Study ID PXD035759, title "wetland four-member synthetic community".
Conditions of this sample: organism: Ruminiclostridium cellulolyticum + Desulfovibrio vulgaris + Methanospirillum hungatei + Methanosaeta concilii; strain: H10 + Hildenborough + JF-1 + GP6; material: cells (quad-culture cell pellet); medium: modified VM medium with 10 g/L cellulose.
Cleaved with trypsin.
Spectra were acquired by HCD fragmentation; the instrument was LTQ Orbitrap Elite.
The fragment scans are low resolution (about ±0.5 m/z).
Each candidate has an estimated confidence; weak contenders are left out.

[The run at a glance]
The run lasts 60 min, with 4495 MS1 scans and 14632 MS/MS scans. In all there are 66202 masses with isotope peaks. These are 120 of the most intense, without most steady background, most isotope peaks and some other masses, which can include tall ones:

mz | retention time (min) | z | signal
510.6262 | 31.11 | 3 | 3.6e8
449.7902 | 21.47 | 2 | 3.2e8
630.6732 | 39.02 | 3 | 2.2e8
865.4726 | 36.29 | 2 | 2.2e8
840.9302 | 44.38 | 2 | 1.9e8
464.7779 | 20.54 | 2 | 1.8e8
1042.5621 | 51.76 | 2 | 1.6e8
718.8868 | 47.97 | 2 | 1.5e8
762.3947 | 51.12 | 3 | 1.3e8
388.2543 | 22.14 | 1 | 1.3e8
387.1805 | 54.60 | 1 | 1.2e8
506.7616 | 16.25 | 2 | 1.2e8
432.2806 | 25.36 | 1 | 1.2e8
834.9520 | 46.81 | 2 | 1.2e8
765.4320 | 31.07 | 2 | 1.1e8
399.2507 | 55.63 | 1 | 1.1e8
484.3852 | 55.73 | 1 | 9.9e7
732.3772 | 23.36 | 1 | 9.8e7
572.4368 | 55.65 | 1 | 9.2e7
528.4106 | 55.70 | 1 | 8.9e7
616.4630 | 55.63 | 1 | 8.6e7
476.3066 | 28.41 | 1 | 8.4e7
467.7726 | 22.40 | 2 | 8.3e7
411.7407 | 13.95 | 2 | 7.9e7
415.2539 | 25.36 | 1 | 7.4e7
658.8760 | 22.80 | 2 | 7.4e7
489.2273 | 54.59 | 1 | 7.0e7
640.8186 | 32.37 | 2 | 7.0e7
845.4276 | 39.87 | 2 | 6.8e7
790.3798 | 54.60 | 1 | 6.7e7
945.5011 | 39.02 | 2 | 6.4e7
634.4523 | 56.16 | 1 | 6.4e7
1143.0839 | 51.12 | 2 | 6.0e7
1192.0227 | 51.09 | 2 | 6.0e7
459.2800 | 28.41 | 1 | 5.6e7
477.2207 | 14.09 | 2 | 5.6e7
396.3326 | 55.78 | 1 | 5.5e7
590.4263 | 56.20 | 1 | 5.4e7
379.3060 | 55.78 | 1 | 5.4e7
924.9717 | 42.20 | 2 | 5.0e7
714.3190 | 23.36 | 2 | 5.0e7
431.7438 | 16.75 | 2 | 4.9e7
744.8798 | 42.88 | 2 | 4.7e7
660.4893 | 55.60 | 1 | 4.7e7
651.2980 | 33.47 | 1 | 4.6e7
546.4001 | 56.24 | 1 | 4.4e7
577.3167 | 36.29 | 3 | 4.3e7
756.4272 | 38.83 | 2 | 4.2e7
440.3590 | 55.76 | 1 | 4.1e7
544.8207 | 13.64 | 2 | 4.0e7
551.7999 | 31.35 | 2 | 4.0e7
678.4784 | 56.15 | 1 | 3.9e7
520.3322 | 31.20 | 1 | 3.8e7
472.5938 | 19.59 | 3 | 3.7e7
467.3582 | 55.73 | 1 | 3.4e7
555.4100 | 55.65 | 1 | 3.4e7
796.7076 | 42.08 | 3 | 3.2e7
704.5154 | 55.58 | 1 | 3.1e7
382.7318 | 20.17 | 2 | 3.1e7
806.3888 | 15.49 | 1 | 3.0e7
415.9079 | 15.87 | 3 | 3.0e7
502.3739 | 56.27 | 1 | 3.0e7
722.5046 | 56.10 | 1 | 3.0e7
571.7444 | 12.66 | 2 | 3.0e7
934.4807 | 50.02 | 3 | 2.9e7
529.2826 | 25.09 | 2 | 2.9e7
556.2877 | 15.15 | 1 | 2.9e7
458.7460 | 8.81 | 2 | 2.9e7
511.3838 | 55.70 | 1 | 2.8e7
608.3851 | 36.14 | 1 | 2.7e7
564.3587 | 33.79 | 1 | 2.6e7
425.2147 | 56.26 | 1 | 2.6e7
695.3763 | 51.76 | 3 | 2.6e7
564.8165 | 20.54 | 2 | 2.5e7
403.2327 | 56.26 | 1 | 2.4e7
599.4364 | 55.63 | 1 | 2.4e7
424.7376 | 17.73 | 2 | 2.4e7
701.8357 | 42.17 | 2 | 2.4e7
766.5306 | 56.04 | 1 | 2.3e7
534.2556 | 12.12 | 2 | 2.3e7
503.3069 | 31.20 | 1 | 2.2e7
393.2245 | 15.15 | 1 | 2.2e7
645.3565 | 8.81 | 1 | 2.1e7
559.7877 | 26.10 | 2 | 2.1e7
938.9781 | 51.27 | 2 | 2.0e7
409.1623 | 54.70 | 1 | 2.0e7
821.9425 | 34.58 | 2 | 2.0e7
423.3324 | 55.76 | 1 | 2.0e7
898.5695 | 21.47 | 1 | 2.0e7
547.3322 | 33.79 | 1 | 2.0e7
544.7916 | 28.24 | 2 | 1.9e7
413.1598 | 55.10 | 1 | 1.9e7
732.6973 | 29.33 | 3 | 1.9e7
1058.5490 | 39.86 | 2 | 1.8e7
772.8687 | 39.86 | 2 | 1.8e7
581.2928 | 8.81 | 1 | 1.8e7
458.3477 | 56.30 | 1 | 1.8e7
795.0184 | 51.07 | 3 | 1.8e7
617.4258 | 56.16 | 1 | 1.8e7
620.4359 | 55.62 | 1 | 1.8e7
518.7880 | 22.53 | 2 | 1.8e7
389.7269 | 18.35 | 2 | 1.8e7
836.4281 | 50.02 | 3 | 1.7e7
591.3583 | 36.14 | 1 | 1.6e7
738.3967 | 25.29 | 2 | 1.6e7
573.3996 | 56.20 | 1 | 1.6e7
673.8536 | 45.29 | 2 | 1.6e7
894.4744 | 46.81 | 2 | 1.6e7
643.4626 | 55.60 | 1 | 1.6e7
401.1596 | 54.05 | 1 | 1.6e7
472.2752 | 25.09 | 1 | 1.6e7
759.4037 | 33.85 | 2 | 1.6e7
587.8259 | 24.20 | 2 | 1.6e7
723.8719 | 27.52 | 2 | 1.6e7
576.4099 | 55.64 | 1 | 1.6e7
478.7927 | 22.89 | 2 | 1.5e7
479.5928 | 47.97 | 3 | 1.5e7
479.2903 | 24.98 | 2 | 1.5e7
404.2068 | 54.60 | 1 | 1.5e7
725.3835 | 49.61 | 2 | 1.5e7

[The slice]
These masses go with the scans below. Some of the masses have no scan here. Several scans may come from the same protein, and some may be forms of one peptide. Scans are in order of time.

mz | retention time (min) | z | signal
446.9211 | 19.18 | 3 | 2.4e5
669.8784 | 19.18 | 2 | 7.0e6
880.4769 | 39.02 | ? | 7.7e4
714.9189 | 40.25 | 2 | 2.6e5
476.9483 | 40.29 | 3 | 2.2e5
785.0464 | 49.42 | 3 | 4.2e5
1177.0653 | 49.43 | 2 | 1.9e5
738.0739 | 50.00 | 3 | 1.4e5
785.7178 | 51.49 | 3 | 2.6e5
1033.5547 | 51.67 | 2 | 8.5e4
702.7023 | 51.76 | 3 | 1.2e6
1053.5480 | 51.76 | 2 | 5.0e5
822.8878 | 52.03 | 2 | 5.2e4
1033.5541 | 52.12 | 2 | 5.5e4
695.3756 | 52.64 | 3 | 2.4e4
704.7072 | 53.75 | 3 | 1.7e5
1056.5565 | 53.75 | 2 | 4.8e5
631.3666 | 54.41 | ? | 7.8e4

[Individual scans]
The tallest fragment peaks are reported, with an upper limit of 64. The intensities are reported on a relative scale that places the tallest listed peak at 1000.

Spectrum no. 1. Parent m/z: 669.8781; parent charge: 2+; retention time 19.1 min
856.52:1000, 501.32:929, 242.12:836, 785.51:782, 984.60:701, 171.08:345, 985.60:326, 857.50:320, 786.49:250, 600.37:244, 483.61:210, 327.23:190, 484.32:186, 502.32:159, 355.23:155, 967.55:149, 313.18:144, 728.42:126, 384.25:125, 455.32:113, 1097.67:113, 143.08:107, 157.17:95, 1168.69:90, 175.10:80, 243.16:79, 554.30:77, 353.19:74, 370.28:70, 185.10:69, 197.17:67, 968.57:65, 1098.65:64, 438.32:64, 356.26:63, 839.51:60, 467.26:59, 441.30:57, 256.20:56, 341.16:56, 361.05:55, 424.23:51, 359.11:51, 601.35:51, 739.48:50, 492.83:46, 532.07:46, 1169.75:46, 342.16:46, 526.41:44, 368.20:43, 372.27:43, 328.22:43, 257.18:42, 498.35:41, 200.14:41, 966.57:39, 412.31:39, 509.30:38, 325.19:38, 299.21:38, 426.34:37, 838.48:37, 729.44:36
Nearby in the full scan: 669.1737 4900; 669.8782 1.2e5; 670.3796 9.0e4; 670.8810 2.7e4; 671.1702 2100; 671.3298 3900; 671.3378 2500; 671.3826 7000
Peak annotations: y1 +R at 175.10; y4 +PTQ at 501.32; y5 +V at 600.37; y6 +Q at 728.42; y7 +G at 785.51; y8 +A at 856.52; y9 +Q at 984.60; y9++ at 492.83; y10 +L at 1097.67; y11 +A at 1168.69; b2 +VA at 171.08; b3 +A at 242.12; b4 +L at 355.23; b6 +QA at 554.30; b8 +GQ at 739.48; y1-H2O at 157.17; y4-NH3 at 484.32; y7-H2O++ at 384.25; y8-NH3 at 839.51; y9-H2O at 966.57; y9-NH3 at 967.55; a2 at 143.08; a4 at 327.23; a5 at 455.32; a6 at 526.41; y4 13C at 502.32; y5 13C at 601.35; y6 13C at 729.44; y7 13C at 786.49; y8 13C at 857.50; y9-NH3 13C at 968.57; y9 13C at 985.60; y10 13C at 1098.65; y11 13C at 1169.75
Peptide matches:
1. VAALQAGQVPTQR [0.99]

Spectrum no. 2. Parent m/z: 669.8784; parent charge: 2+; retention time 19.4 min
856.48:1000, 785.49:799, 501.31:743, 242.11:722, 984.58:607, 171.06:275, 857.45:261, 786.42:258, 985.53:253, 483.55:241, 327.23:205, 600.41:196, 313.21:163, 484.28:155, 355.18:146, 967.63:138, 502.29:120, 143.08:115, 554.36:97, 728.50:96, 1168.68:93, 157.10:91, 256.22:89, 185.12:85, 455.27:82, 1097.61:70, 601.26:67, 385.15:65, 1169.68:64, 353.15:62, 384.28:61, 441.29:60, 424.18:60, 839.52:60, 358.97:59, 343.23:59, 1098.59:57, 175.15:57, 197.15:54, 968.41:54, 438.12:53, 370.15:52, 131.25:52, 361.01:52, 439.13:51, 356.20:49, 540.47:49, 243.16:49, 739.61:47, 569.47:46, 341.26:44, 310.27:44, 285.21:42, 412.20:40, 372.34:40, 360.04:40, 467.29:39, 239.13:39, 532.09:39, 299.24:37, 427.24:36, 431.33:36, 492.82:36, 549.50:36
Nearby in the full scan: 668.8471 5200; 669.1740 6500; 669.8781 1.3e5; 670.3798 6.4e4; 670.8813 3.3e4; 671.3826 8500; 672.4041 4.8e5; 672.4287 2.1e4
The same precursor as scan 1 and at about the same time. Recurring here: that scan's y5, y6, y7, y8, y9, y9++, y10 and y11.
Peak annotations: y1 +R at 175.15; y4 +PTQ at 501.31; y5 +V at 600.41; y6 +Q at 728.50; y7 +G at 785.49; y8 +A at 856.48; y9 +Q at 984.58; y9++ at 492.82; y10 +L at 1097.61; y10++ at 549.50; y11 +A at 1168.68; b2 +VA at 171.06; b3 +A at 242.11; b4 +L at 355.18; b6 +QA at 554.36; y1-H2O at 157.10; y2-H2O at 285.21; y4-NH3 at 484.28; y8-NH3 at 839.52; a2 at 143.08; a4 at 327.23; a5 at 455.27; b4 13C at 356.20; y4 13C at 502.29; y5 13C at 601.26; y7 13C at 786.42; y8 13C at 857.45; y9 13C at 985.53; y10 13C at 1098.59; y11 13C at 1169.68
Peptide matches:
1. VAALQAGQVPTQR [0.99]

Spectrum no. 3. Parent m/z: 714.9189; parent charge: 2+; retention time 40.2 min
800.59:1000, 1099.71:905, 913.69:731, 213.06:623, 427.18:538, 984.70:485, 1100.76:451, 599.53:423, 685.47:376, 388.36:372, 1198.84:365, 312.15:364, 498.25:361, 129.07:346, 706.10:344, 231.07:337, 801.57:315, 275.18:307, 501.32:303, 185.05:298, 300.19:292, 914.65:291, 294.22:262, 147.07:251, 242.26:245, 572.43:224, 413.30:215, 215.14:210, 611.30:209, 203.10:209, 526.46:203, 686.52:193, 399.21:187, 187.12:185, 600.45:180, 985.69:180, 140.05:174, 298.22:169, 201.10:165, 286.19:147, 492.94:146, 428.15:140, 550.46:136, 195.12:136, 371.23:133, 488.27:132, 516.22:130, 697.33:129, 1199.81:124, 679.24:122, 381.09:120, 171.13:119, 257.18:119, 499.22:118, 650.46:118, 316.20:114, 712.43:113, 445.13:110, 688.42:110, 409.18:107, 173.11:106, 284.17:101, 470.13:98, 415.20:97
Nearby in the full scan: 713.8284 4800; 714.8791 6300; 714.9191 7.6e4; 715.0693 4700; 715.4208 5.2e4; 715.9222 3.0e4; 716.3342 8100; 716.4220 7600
Peak annotations: y1 +K at 147.07; y2 +K at 275.18; y3 +L at 388.36; y4 +I at 501.32; y5 +A at 572.43; y6 +L at 685.47; y7 +D at 800.59; y8 +I at 913.69; y9 +A at 984.70; y9++ at 492.94; y10 +D at 1099.71; y10++ at 550.46; y11 +V at 1198.84; y12++ +T at 650.46; b2 +ET at 231.07; b4 +VD at 445.13; b5 +A at 516.22; y1-H2O at 129.07; y2-H2O at 257.18; y3-NH3 at 371.23; b2-H2O at 213.06; b3-H2O at 312.15; b4-H2O at 427.18; b5-H2O at 498.25; b6-H2O at 611.30; a2 at 203.10; a5 at 488.27; prec-H2O++ at 706.10; b4-H2O 13C at 428.15; b5-H2O 13C at 499.22; y6 13C at 686.52; y7 13C at 801.57; y8 13C at 914.65; y9 13C at 985.69; y10 13C at 1100.76; y11 13C at 1199.81
Peptide matches:
1. ETVDAIDLAILKK [0.99]

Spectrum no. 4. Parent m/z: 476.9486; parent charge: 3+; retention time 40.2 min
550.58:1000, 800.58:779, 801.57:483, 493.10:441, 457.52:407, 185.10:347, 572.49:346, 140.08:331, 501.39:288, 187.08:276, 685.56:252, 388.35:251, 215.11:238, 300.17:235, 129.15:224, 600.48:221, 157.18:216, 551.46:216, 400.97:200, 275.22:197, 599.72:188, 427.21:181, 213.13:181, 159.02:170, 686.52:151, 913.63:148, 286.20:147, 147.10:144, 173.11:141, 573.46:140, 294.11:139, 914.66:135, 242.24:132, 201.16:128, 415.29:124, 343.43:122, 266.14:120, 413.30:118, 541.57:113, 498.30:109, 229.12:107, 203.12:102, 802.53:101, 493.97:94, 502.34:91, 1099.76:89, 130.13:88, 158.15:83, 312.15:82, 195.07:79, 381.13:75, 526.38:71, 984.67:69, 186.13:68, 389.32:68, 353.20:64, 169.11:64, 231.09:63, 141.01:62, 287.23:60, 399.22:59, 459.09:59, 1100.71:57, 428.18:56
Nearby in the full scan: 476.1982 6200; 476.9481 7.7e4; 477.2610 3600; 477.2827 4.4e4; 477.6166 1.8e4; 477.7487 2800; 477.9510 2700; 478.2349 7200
Same neutral mass as scan 3, at another charge and at about the same time. Recurring here: that scan's y5, y6, y7, y8, y9, y9++, y10 and y10++.
Peak annotations: y1 +K at 147.10; y2 +K at 275.22; y3 +L at 388.35; y4 +I at 501.39; y5 +A at 572.49; y6 +L at 685.56; y6++ at 343.43; y7 +D at 800.58; y7++ at 400.97; y8 +I at 913.63; y8++ at 457.52; y9 +A at 984.67; y9++ at 493.10; y10 +D at 1099.76; y10++ at 550.58; b2 +ET at 231.09; y1-H2O at 129.15; y10-H2O++ at 541.57; b2-H2O at 213.13; b3-H2O at 312.15; b4-H2O at 427.21; b5-H2O at 498.30; a2 at 203.12; y3 13C at 389.32; b4-H2O 13C at 428.18; y4 13C at 502.34; y5 13C at 573.46; y7 13C at 801.57; y10 13C at 1100.71
Peptide matches:
1. ETVDAIDLAILKK [0.99]

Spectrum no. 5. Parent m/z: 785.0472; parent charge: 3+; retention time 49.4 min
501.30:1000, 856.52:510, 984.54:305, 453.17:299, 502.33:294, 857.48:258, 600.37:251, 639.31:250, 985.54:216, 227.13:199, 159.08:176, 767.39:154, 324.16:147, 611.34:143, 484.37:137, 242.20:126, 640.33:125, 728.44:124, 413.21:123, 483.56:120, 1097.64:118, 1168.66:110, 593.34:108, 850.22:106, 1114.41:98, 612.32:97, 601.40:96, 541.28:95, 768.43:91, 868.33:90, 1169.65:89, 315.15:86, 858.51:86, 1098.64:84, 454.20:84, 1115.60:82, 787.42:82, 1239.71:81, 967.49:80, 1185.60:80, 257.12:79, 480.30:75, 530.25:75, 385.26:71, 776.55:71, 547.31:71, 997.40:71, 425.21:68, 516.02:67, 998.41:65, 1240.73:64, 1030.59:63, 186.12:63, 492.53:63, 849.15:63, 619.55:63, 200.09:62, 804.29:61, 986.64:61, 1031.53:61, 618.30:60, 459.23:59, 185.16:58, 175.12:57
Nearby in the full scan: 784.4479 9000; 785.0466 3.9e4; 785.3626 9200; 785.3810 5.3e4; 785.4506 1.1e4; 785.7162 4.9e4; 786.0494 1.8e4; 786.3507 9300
Relative to scan 2, this peptide measures about 1014.38 Da heavier. Shared peaks include scan 2's y1, y4, y5, y6, y8, y9, y10 and y11. Moved by the same mass: scan 2's b2 to 1185.60 (b10 here).
Peak annotations: y1 +R at 175.12; y4 +PTQ at 501.30; y5 +V at 600.37; y6 +Q at 728.44; y8 +AG at 856.52; y9 +Q at 984.54; y10 +L at 1097.64; y11 +A at 1168.66; y12 +A at 1239.71; b2 +(pyro)-QD at 227.13; b3 +P at 324.16; b4 +E at 453.17; b5 +W at 639.31; b6 +Q at 767.39; b7 +T at 868.33; b9 +M(ox)V at 1114.41; b10 +A at 1185.60; b10++ at 593.34; y9-NH3 at 967.49; y16-H2O++ at 849.15; b8-H2O at 997.40; a4 at 425.21; y12-H2O++ or a5 at 611.34; immonium W at 159.08; b4 13C at 454.20; y4 13C at 502.33; y5 13C at 601.40; b5 13C at 640.33; y8 13C at 857.48; y9 13C at 985.54; y10 13C at 1098.64; b9 13C at 1115.60; y11 13C at 1169.65; y12 13C at 1240.73
Peptide matches:
1. (pyro)-QDPEWQTM(ox)VAALQAGQVPTQR [0.99]

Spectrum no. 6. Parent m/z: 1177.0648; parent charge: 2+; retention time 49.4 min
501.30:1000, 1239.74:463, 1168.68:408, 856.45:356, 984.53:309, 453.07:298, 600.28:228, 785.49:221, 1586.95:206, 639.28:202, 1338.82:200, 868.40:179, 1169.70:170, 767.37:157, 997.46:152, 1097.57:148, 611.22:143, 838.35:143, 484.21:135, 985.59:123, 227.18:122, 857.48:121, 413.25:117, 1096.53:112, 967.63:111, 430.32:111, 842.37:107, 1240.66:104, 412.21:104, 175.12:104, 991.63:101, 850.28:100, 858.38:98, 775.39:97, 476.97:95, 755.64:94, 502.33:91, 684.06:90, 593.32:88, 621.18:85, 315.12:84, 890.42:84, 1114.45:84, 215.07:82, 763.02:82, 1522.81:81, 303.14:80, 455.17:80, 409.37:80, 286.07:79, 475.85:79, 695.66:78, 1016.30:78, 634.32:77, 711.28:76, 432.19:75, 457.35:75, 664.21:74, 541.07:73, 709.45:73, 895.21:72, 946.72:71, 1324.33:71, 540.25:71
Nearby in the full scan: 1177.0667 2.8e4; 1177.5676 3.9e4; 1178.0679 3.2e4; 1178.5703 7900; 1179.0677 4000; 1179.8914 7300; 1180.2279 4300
The same neutral mass as scan 5, at another charge and at about the same time. The peaks in common include that scan's y1, y4, y5, y8, y9, y10, y11 and y12.
Peak annotations: y1 +R at 175.12; y2 +Q at 303.14; y4 +PT at 501.30; y5 +V at 600.28; y7 +GQ at 785.49; y8 +A at 856.45; y9 +Q at 984.53; y10 +L at 1097.57; y11 +A at 1168.68; y12 +A at 1239.74; y13 +V at 1338.82; y15 +TM(ox) at 1586.95; b2 +(pyro)-QD at 227.18; b4 +PE at 453.07; b5 +W at 639.28; b6 +Q at 767.37; b7 +T at 868.40; b9 +M(ox)V at 1114.45; y2-NH3 at 286.07; y4-NH3 at 484.21; y6-NH3 at 711.28; y9-NH3 at 967.63; y10-H2O++ at 540.25; b5-H2O at 621.18; b7-H2O at 850.28; b8-H2O at 997.46; b9-H2O at 1096.53; a5 at 611.22; y4 13C at 502.33; y8 13C at 857.48; y9 13C at 985.59; y11 13C at 1169.70; y12 13C at 1240.66
Peptide matches:
1. (pyro)-QDPEWQTM(ox)VAALQAGQVPTQR [0.99]

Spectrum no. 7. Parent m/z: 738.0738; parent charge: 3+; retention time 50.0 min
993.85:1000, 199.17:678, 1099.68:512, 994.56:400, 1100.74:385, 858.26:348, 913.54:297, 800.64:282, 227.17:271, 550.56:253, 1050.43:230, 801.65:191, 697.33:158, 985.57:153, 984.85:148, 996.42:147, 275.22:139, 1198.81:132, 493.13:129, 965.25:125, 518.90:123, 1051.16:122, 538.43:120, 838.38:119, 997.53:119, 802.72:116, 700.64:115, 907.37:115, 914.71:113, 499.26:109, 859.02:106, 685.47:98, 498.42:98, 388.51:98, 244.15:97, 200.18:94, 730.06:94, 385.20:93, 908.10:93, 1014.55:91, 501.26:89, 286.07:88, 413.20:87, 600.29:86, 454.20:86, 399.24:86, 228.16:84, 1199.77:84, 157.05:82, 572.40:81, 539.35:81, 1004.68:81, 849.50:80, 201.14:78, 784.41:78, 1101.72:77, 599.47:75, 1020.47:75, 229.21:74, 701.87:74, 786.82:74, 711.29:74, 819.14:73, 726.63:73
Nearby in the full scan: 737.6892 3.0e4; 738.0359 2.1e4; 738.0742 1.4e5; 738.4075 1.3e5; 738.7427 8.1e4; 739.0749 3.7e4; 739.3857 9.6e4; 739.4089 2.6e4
Relative to scan 4, the neutral mass is about 783.38 Da heavier. Recurring here: that scan's y3, y4, y5, y6, y7, y9++, y10 and y10++. Moved by the same mass: that scan's b2 to 1014.55 (b10 here).
Peak annotations: y2 +KK at 275.22; y3 +L at 388.51; y4 +I at 501.26; y5 +A at 572.40; y6 +L at 685.47; y7 +D at 800.64; y9++ +AI at 493.13; y10 +D at 1099.68; y10++ at 550.56; y11 +V at 1198.81; y11++ at 600.29; y16++ at 858.26; y18++ +DV at 965.25; y19++ +G at 993.85; y20++ +L at 1050.43; y20+++ at 700.64; b2 +LL at 227.17; b4 +GD at 399.24; b5 +V at 498.42; b8 +NGD at 784.41; b10 +ET at 1014.55; a2 at 199.17; b9 or y8 at 913.54; y9 or y19-H2O++ at 984.85; y10 13C at 1100.74; y11 13C at 1199.77
Peptide matches:
1. LLGDVNGDETVDAIDLAILKK [0.99]

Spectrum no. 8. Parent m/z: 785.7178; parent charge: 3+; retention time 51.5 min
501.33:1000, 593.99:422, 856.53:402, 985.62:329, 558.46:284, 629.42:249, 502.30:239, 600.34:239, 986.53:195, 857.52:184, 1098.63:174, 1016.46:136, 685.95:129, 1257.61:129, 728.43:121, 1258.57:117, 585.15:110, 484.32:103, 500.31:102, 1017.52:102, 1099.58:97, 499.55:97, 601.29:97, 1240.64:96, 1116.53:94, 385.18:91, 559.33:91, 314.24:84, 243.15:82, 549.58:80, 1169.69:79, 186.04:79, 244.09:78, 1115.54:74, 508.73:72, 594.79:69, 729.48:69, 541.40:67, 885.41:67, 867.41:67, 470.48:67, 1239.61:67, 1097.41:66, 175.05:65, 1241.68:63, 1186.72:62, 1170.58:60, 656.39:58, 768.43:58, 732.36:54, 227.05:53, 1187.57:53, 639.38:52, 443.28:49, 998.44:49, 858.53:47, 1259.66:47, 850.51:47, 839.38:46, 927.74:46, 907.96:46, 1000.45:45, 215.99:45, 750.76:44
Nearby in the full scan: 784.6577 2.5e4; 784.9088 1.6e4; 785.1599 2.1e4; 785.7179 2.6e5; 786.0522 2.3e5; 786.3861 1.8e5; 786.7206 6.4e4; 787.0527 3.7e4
Relative to scan 2, the neutral mass is about 1016.39 Da heavier. Shared peaks include that scan's y1, y4, y5, y6 and y8.
Peak annotations: y1 +R at 175.05; y4 +PTQ at 501.33; y5 +V at 600.34; y6 +Q at 728.43; y8 +AG at 856.53; y9 +Q(deam) at 985.62; y10 +L at 1098.63; y11 +A at 1169.69; y12 +A at 1240.64; y16++ at 850.51; b5 at 656.39; b7 +QT at 885.41; b8 +M at 1016.46; b9 +V at 1115.54; b9++ at 558.46; b10++ +A at 593.99; b11 +A at 1257.61; b11++ at 629.42; b12++ +L at 685.95; y4-NH3 at 484.32; y7-NH3 at 768.43; b2-NH3 at 227.05; b5-NH3 at 639.38; b7-H2O at 867.41; b8-H2O at 998.44; b11-H2O at 1239.61; y4 13C at 502.30; y5 13C at 601.29; y6 13C at 729.48; y8 13C at 857.52; y9 13C at 986.53; b8 13C at 1017.52; y10 13C at 1099.58; y11 13C at 1170.58; y12 13C at 1241.68; b11 13C at 1258.57
Peptide matches:
1. QDPEWQTMVAALQ(deam)AGQVPTQR [0.80]
2. QDPEWQTMVAALQAGQ(deam)VPTQR [0.15]

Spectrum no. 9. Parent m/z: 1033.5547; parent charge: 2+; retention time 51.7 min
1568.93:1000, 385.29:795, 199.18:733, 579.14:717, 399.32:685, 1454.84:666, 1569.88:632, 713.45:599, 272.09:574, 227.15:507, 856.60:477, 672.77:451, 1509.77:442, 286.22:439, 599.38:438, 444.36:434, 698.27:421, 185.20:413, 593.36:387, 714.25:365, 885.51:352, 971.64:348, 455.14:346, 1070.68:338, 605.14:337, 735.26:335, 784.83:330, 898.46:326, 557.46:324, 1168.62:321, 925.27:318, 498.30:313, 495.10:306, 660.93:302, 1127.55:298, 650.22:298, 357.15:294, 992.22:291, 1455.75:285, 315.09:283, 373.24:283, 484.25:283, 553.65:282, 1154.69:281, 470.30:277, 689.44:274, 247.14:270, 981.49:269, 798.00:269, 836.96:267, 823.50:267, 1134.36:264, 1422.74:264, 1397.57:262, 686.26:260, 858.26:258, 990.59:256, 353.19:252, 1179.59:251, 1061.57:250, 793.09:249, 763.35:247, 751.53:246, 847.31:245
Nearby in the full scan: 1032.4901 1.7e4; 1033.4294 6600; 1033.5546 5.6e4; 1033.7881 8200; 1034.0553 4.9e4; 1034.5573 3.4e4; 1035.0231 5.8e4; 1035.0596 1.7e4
Against scan 7, this peptide measures about 146.10 Da lighter. Shared peaks include scan 7's b2, b4 and b5.
Peak annotations: y3 +ILK at 373.24; y4 +A at 444.36; y5 +L at 557.46; y8 +AID at 856.60; y9 +D at 971.64; y10 +V at 1070.68; y14 at 1454.84; y15 +N at 1568.93; b2 +LL at 227.15; b4 +GD at 399.32; b5 +V at 498.30; b15 at 1509.77; y11-NH3 at 1154.69; a2 at 199.18; a5 at 470.30; y14 13C at 1455.75; y15 13C at 1569.88
Peptide matches:
1. LLGDVNGD(-h2o)ETVDAIDLAILK [0.50]
2. LLGDVNGDE(-h2o)TVDAIDLAILK [0.25]
3. LLGDVNGDET(-h2o)VDAIDLAILK [0.10]

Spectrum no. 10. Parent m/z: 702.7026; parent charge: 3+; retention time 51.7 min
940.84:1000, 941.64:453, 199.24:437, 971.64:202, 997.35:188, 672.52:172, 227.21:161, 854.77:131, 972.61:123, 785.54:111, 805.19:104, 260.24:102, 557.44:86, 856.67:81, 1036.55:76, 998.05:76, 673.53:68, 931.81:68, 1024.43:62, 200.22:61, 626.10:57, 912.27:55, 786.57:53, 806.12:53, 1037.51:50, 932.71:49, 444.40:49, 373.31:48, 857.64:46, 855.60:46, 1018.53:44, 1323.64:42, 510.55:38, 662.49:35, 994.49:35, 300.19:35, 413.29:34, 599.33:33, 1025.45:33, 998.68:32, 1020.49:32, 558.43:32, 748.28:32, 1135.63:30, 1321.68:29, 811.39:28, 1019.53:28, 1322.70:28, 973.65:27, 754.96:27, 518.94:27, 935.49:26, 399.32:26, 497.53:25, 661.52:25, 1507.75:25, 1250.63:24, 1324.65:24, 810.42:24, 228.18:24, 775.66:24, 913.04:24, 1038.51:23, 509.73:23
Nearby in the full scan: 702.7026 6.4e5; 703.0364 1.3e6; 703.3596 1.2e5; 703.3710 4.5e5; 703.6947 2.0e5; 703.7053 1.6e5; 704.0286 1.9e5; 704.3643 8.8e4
Compared with scan 7, the neutral mass is about 106.11 Da lighter. The peaks in common include scan 7's b2 and b4. Shifted by that mass, divided by the ion's charge: that scan's y16++ to 805.19 (y15++ here), y19++ to 940.84 (y18++ here), y20++ to 997.35 (y19++ here).
Peak annotations: y2 +LK at 260.24; y3 +I at 373.31; y4 +A at 444.40; y5 +L at 557.44; y6 +D at 672.52; y7 +I at 785.54; y8 +A at 856.67; y9 +D at 971.64; y15++ at 805.19; y16++ +V at 854.77; y18++ +GD at 940.84; y19++ +L at 997.35; b2 +LL at 227.21; b4 +GD at 399.32; b9 at 935.49; b10 +T at 1036.55; b10++ at 518.94; b11 +V at 1135.63; b12 +D at 1250.63; b13 +A at 1321.68; b13++ at 661.52; b10-H2O at 1018.53; b10-H2O++ at 509.73; a2 at 199.24; y5 13C at 558.43; y6 13C at 673.53; y7 13C at 786.57; y8 13C at 857.64; y9 13C at 972.61; b10-H2O 13C at 1019.53; b10 13C at 1037.51
Peptide matches:
1. LLGDVNGDETVDAIDLAILK, carrying a sodium ion in place of a proton (+21.982 Da) at an undetermined site [0.90]

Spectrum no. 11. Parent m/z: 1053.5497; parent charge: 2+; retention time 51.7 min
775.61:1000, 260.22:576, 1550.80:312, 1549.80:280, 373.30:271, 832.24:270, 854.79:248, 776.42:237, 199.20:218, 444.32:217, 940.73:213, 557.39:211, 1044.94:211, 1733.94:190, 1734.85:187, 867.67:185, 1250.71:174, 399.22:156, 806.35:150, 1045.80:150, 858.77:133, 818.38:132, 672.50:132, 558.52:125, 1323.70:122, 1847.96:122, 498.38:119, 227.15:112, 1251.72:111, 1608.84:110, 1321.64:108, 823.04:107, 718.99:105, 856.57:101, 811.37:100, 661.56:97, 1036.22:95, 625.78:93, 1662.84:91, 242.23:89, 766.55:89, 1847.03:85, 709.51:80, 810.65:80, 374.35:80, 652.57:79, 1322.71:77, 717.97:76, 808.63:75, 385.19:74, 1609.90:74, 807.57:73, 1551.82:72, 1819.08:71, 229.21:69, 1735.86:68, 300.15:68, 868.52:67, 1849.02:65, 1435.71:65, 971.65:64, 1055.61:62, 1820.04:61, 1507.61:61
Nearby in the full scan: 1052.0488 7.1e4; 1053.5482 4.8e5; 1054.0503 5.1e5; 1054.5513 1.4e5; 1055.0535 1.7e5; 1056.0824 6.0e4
Same neutral mass as scan 10, at another charge and at about the same time. A modification may sit on another residue here, which would move the fragments between the two sites. Shared peaks include that scan's y3, y4, y5, y6, y8, y9, y16++ and y18++.
Peak annotations: y2 +LK at 260.22; y3 +I at 373.30; y4 +A at 444.32; y5 +L at 557.39; y6 +D at 672.50; y8 +AI at 856.57; y9 +D at 971.65; y15 at 1608.84; y16++ +V at 854.79; y18++ +GD at 940.73; b2 +LL at 227.15; b4 +GD at 399.22; b5 +V at 498.38; b8 +NGD(na) at 806.35; b12 at 1250.71; b13 +A at 1321.64; b15 +ID at 1549.80; b16 +L at 1662.84; b17 +A at 1733.94; b18 +I at 1847.03; y2-H2O at 242.23; a2 at 199.20; y3 13C at 374.35; b12 13C at 1251.72; b13 13C at 1322.71; b15 13C at 1550.80; y15 13C at 1609.90; b17 13C at 1734.85
Peptide matches:
1. LLGDVNGDETVDAIDLAILK plus a sodium ion in place of a proton (+21.982 Da), site not determined [0.90]

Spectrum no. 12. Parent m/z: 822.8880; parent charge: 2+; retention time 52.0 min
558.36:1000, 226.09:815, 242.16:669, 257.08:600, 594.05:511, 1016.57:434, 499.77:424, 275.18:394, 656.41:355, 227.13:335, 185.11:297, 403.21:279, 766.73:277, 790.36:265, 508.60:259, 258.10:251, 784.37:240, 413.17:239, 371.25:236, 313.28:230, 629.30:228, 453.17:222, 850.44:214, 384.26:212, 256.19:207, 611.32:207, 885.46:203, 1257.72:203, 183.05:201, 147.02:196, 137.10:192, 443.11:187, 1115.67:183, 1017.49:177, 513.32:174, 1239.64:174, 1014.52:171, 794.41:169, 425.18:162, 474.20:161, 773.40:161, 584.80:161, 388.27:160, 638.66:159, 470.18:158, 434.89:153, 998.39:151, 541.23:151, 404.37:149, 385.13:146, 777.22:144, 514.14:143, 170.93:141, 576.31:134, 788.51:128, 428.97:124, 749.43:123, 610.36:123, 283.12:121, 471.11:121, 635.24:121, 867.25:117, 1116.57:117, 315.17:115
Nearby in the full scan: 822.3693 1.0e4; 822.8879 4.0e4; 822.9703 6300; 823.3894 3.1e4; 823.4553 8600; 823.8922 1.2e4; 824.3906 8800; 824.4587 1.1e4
Peak annotations: y2 +AG at 147.02; y3 +Q at 275.18; y4 +L at 388.27; y7 +VAA at 629.30; b4 at 470.18; b5 +W at 656.41; b6 +Q at 784.37; b7 +T at 885.46; b8 +M at 1016.57; b9 +V at 1115.67; b11 +AA at 1257.72; y3-H2O at 257.08; y4-NH3 at 371.25; y6-NH3 at 513.32; b2-H2O at 226.09; b4-NH3 at 453.17; b8-H2O at 998.39; b11-H2O at 1239.64; a3 at 313.28; b8 13C at 1017.49; b9 13C at 1116.57
Peptide matches:
1. QDPEWQTMVAALQAG [0.99]

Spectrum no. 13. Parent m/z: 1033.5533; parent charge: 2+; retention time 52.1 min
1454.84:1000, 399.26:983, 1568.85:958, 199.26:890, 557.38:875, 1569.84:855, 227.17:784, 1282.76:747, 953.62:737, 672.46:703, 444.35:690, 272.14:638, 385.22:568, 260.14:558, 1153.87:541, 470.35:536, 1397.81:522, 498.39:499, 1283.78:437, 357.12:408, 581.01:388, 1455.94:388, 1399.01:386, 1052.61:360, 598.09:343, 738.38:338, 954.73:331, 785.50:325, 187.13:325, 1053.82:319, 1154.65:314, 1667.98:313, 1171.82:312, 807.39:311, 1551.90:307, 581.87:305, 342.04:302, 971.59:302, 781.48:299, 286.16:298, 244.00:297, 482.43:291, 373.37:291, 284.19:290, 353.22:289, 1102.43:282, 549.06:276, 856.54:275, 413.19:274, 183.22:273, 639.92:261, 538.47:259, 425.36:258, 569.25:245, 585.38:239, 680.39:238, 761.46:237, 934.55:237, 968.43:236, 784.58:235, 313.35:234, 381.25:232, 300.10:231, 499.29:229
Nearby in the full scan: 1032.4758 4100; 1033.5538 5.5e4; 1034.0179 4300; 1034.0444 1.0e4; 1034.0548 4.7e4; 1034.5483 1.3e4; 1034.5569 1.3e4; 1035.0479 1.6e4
Peak annotations: nothing assigned
Peptide matches: no confident match

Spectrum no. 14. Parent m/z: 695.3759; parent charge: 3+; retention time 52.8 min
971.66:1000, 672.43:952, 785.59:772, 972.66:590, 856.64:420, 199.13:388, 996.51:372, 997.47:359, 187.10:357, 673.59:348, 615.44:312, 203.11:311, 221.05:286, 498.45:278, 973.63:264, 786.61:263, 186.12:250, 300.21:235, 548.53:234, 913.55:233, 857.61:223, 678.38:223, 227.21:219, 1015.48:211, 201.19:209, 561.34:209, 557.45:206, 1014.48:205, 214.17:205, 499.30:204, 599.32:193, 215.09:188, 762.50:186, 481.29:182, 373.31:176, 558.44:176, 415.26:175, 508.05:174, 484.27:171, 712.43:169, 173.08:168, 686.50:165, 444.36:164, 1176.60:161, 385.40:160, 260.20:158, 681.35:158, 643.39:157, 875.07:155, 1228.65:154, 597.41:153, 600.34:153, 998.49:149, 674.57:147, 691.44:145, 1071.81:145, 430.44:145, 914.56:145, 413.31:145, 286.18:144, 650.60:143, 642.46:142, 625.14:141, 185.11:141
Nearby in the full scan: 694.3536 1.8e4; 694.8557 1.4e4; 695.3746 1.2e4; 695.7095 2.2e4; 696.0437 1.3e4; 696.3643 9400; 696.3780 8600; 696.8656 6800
Relative to scan 11, the neutral mass is about 21.98 Da lighter. Recurring here: that scan's b5, y2, y3, y4, y5, y6, y8 and y9. Shifted by that mass: scan 11's b12 to 1228.65.
Peak annotations: y2 +LK at 260.20; y3 +I at 373.31; y4 +A at 444.36; y5 +L at 557.45; y6 +D at 672.43; y7 +I at 785.59; y8 +A at 856.64; y9 +D at 971.66; b2 +LL at 227.21; b5 +GDV at 498.45; b9 at 913.55; b10 +T at 1014.48; b10++ at 508.05; b12 +VD at 1228.65; b13++ +A at 650.60; b10-H2O at 996.51; b11-H2O++ at 548.53; a2 at 199.13; y6 13C at 673.59; y7 13C at 786.61; y8 13C at 857.61; b9 13C at 914.56; y9 13C at 972.66
Peptide matches:
1. LLGDVNGDETVDAIDLAILK [0.99]

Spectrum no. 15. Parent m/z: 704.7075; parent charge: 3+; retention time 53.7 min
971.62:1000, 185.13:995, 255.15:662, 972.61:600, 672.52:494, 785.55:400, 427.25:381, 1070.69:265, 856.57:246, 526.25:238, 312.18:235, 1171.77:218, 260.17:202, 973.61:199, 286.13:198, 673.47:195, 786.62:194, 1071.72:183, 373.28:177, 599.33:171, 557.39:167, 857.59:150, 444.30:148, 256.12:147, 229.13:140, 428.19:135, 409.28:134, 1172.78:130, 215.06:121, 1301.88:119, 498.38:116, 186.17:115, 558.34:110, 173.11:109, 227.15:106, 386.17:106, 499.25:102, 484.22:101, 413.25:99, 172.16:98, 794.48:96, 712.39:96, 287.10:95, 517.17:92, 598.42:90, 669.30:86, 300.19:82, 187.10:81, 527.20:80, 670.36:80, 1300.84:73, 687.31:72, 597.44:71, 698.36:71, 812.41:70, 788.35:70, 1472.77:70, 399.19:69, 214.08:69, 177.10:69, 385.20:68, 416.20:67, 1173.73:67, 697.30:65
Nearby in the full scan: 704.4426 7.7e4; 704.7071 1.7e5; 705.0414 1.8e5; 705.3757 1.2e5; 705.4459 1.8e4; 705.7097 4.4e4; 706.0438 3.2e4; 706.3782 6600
Compared with scan 14, the neutral mass is about 27.99 Da heavier. The peaks in common include that scan's y2, y3, y4, y5, y6, y7, y8 and y9. Shifted by that mass: scan 14's b2 to 255.15, b5 to 526.25.
Peak annotations: y2 +LK at 260.17; y3 +I at 373.28; y4 +A at 444.30; y5 +L at 557.39; y6 +D at 672.52; y7 +I at 785.55; y8 +A at 856.57; y9 +D at 971.62; y10 +V at 1070.69; y11 +T at 1171.77; y12 +E at 1300.84; y14 +GD at 1472.77; b2 +(fo)-LL at 255.15; b3 +G at 312.18; b4 +D at 427.25; b4++ at 214.08; b5 +V at 526.25; b7 +NG at 697.30; b8 +D at 812.41; b4-H2O at 409.28; a2 at 227.15; a4 at 399.19; b4 13C at 428.19; b5 13C at 527.20; y6 13C at 673.47; y7 13C at 786.62; y8 13C at 857.59; y9 13C at 972.61; y10 13C at 1071.72; y11 13C at 1172.78
Peptide matches:
1. (fo)-LLGDVNGDETVDAIDLAILK [0.85]

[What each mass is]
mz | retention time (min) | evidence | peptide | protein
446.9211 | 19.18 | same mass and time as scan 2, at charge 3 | VAALQAGQVPTQR | celCCF
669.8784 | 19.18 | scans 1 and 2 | VAALQAGQVPTQR | celCCF
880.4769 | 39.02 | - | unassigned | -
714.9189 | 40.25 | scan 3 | ETVDAIDLAILKK | celCCF
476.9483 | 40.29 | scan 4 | ETVDAIDLAILKK | celCCF
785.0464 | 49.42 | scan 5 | (pyro)-QDPEWQTM(ox)VAALQAGQVPTQR | celCCF
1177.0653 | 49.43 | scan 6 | (pyro)-QDPEWQTM(ox)VAALQAGQVPTQR | celCCF
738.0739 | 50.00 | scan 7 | LLGDVNGDETVDAIDLAILKK | celCCF
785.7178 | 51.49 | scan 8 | QDPEWQTMVAALQ(deam)AGQVPTQR (site uncertain) | celCCF
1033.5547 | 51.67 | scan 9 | LLGDVNGD(-h2o)ETVDAIDLAILK (site uncertain) | celCCF
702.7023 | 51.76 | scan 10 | LLGDVNGDETVDAIDLAILK, carrying a sodium ion in place of a proton (+21.982 Da) at an undetermined site | celCCF
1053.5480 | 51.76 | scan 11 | LLGDVNGDETVDAIDLAILK plus a sodium ion in place of a proton (+21.982 Da), site not determined | celCCF
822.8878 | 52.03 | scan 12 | QDPEWQTMVAALQAG | celCCF
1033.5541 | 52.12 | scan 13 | unassigned | -
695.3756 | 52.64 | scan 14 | LLGDVNGDETVDAIDLAILK | celCCF
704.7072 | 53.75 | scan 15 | (fo)-LLGDVNGDETVDAIDLAILK | celCCF
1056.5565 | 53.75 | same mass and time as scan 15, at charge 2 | (fo)-LLGDVNGDETVDAIDLAILK | celCCF
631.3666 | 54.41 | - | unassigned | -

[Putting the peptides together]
- Scans 1, 2, 3, 4, 5, 6, 7, 8, 9, 10, 11, 12, 14 and 15: 6 peptides of Endoglucanase F (celCCF, P37698). These scans cover residues 615-635 and 664-684 of its 722 residues.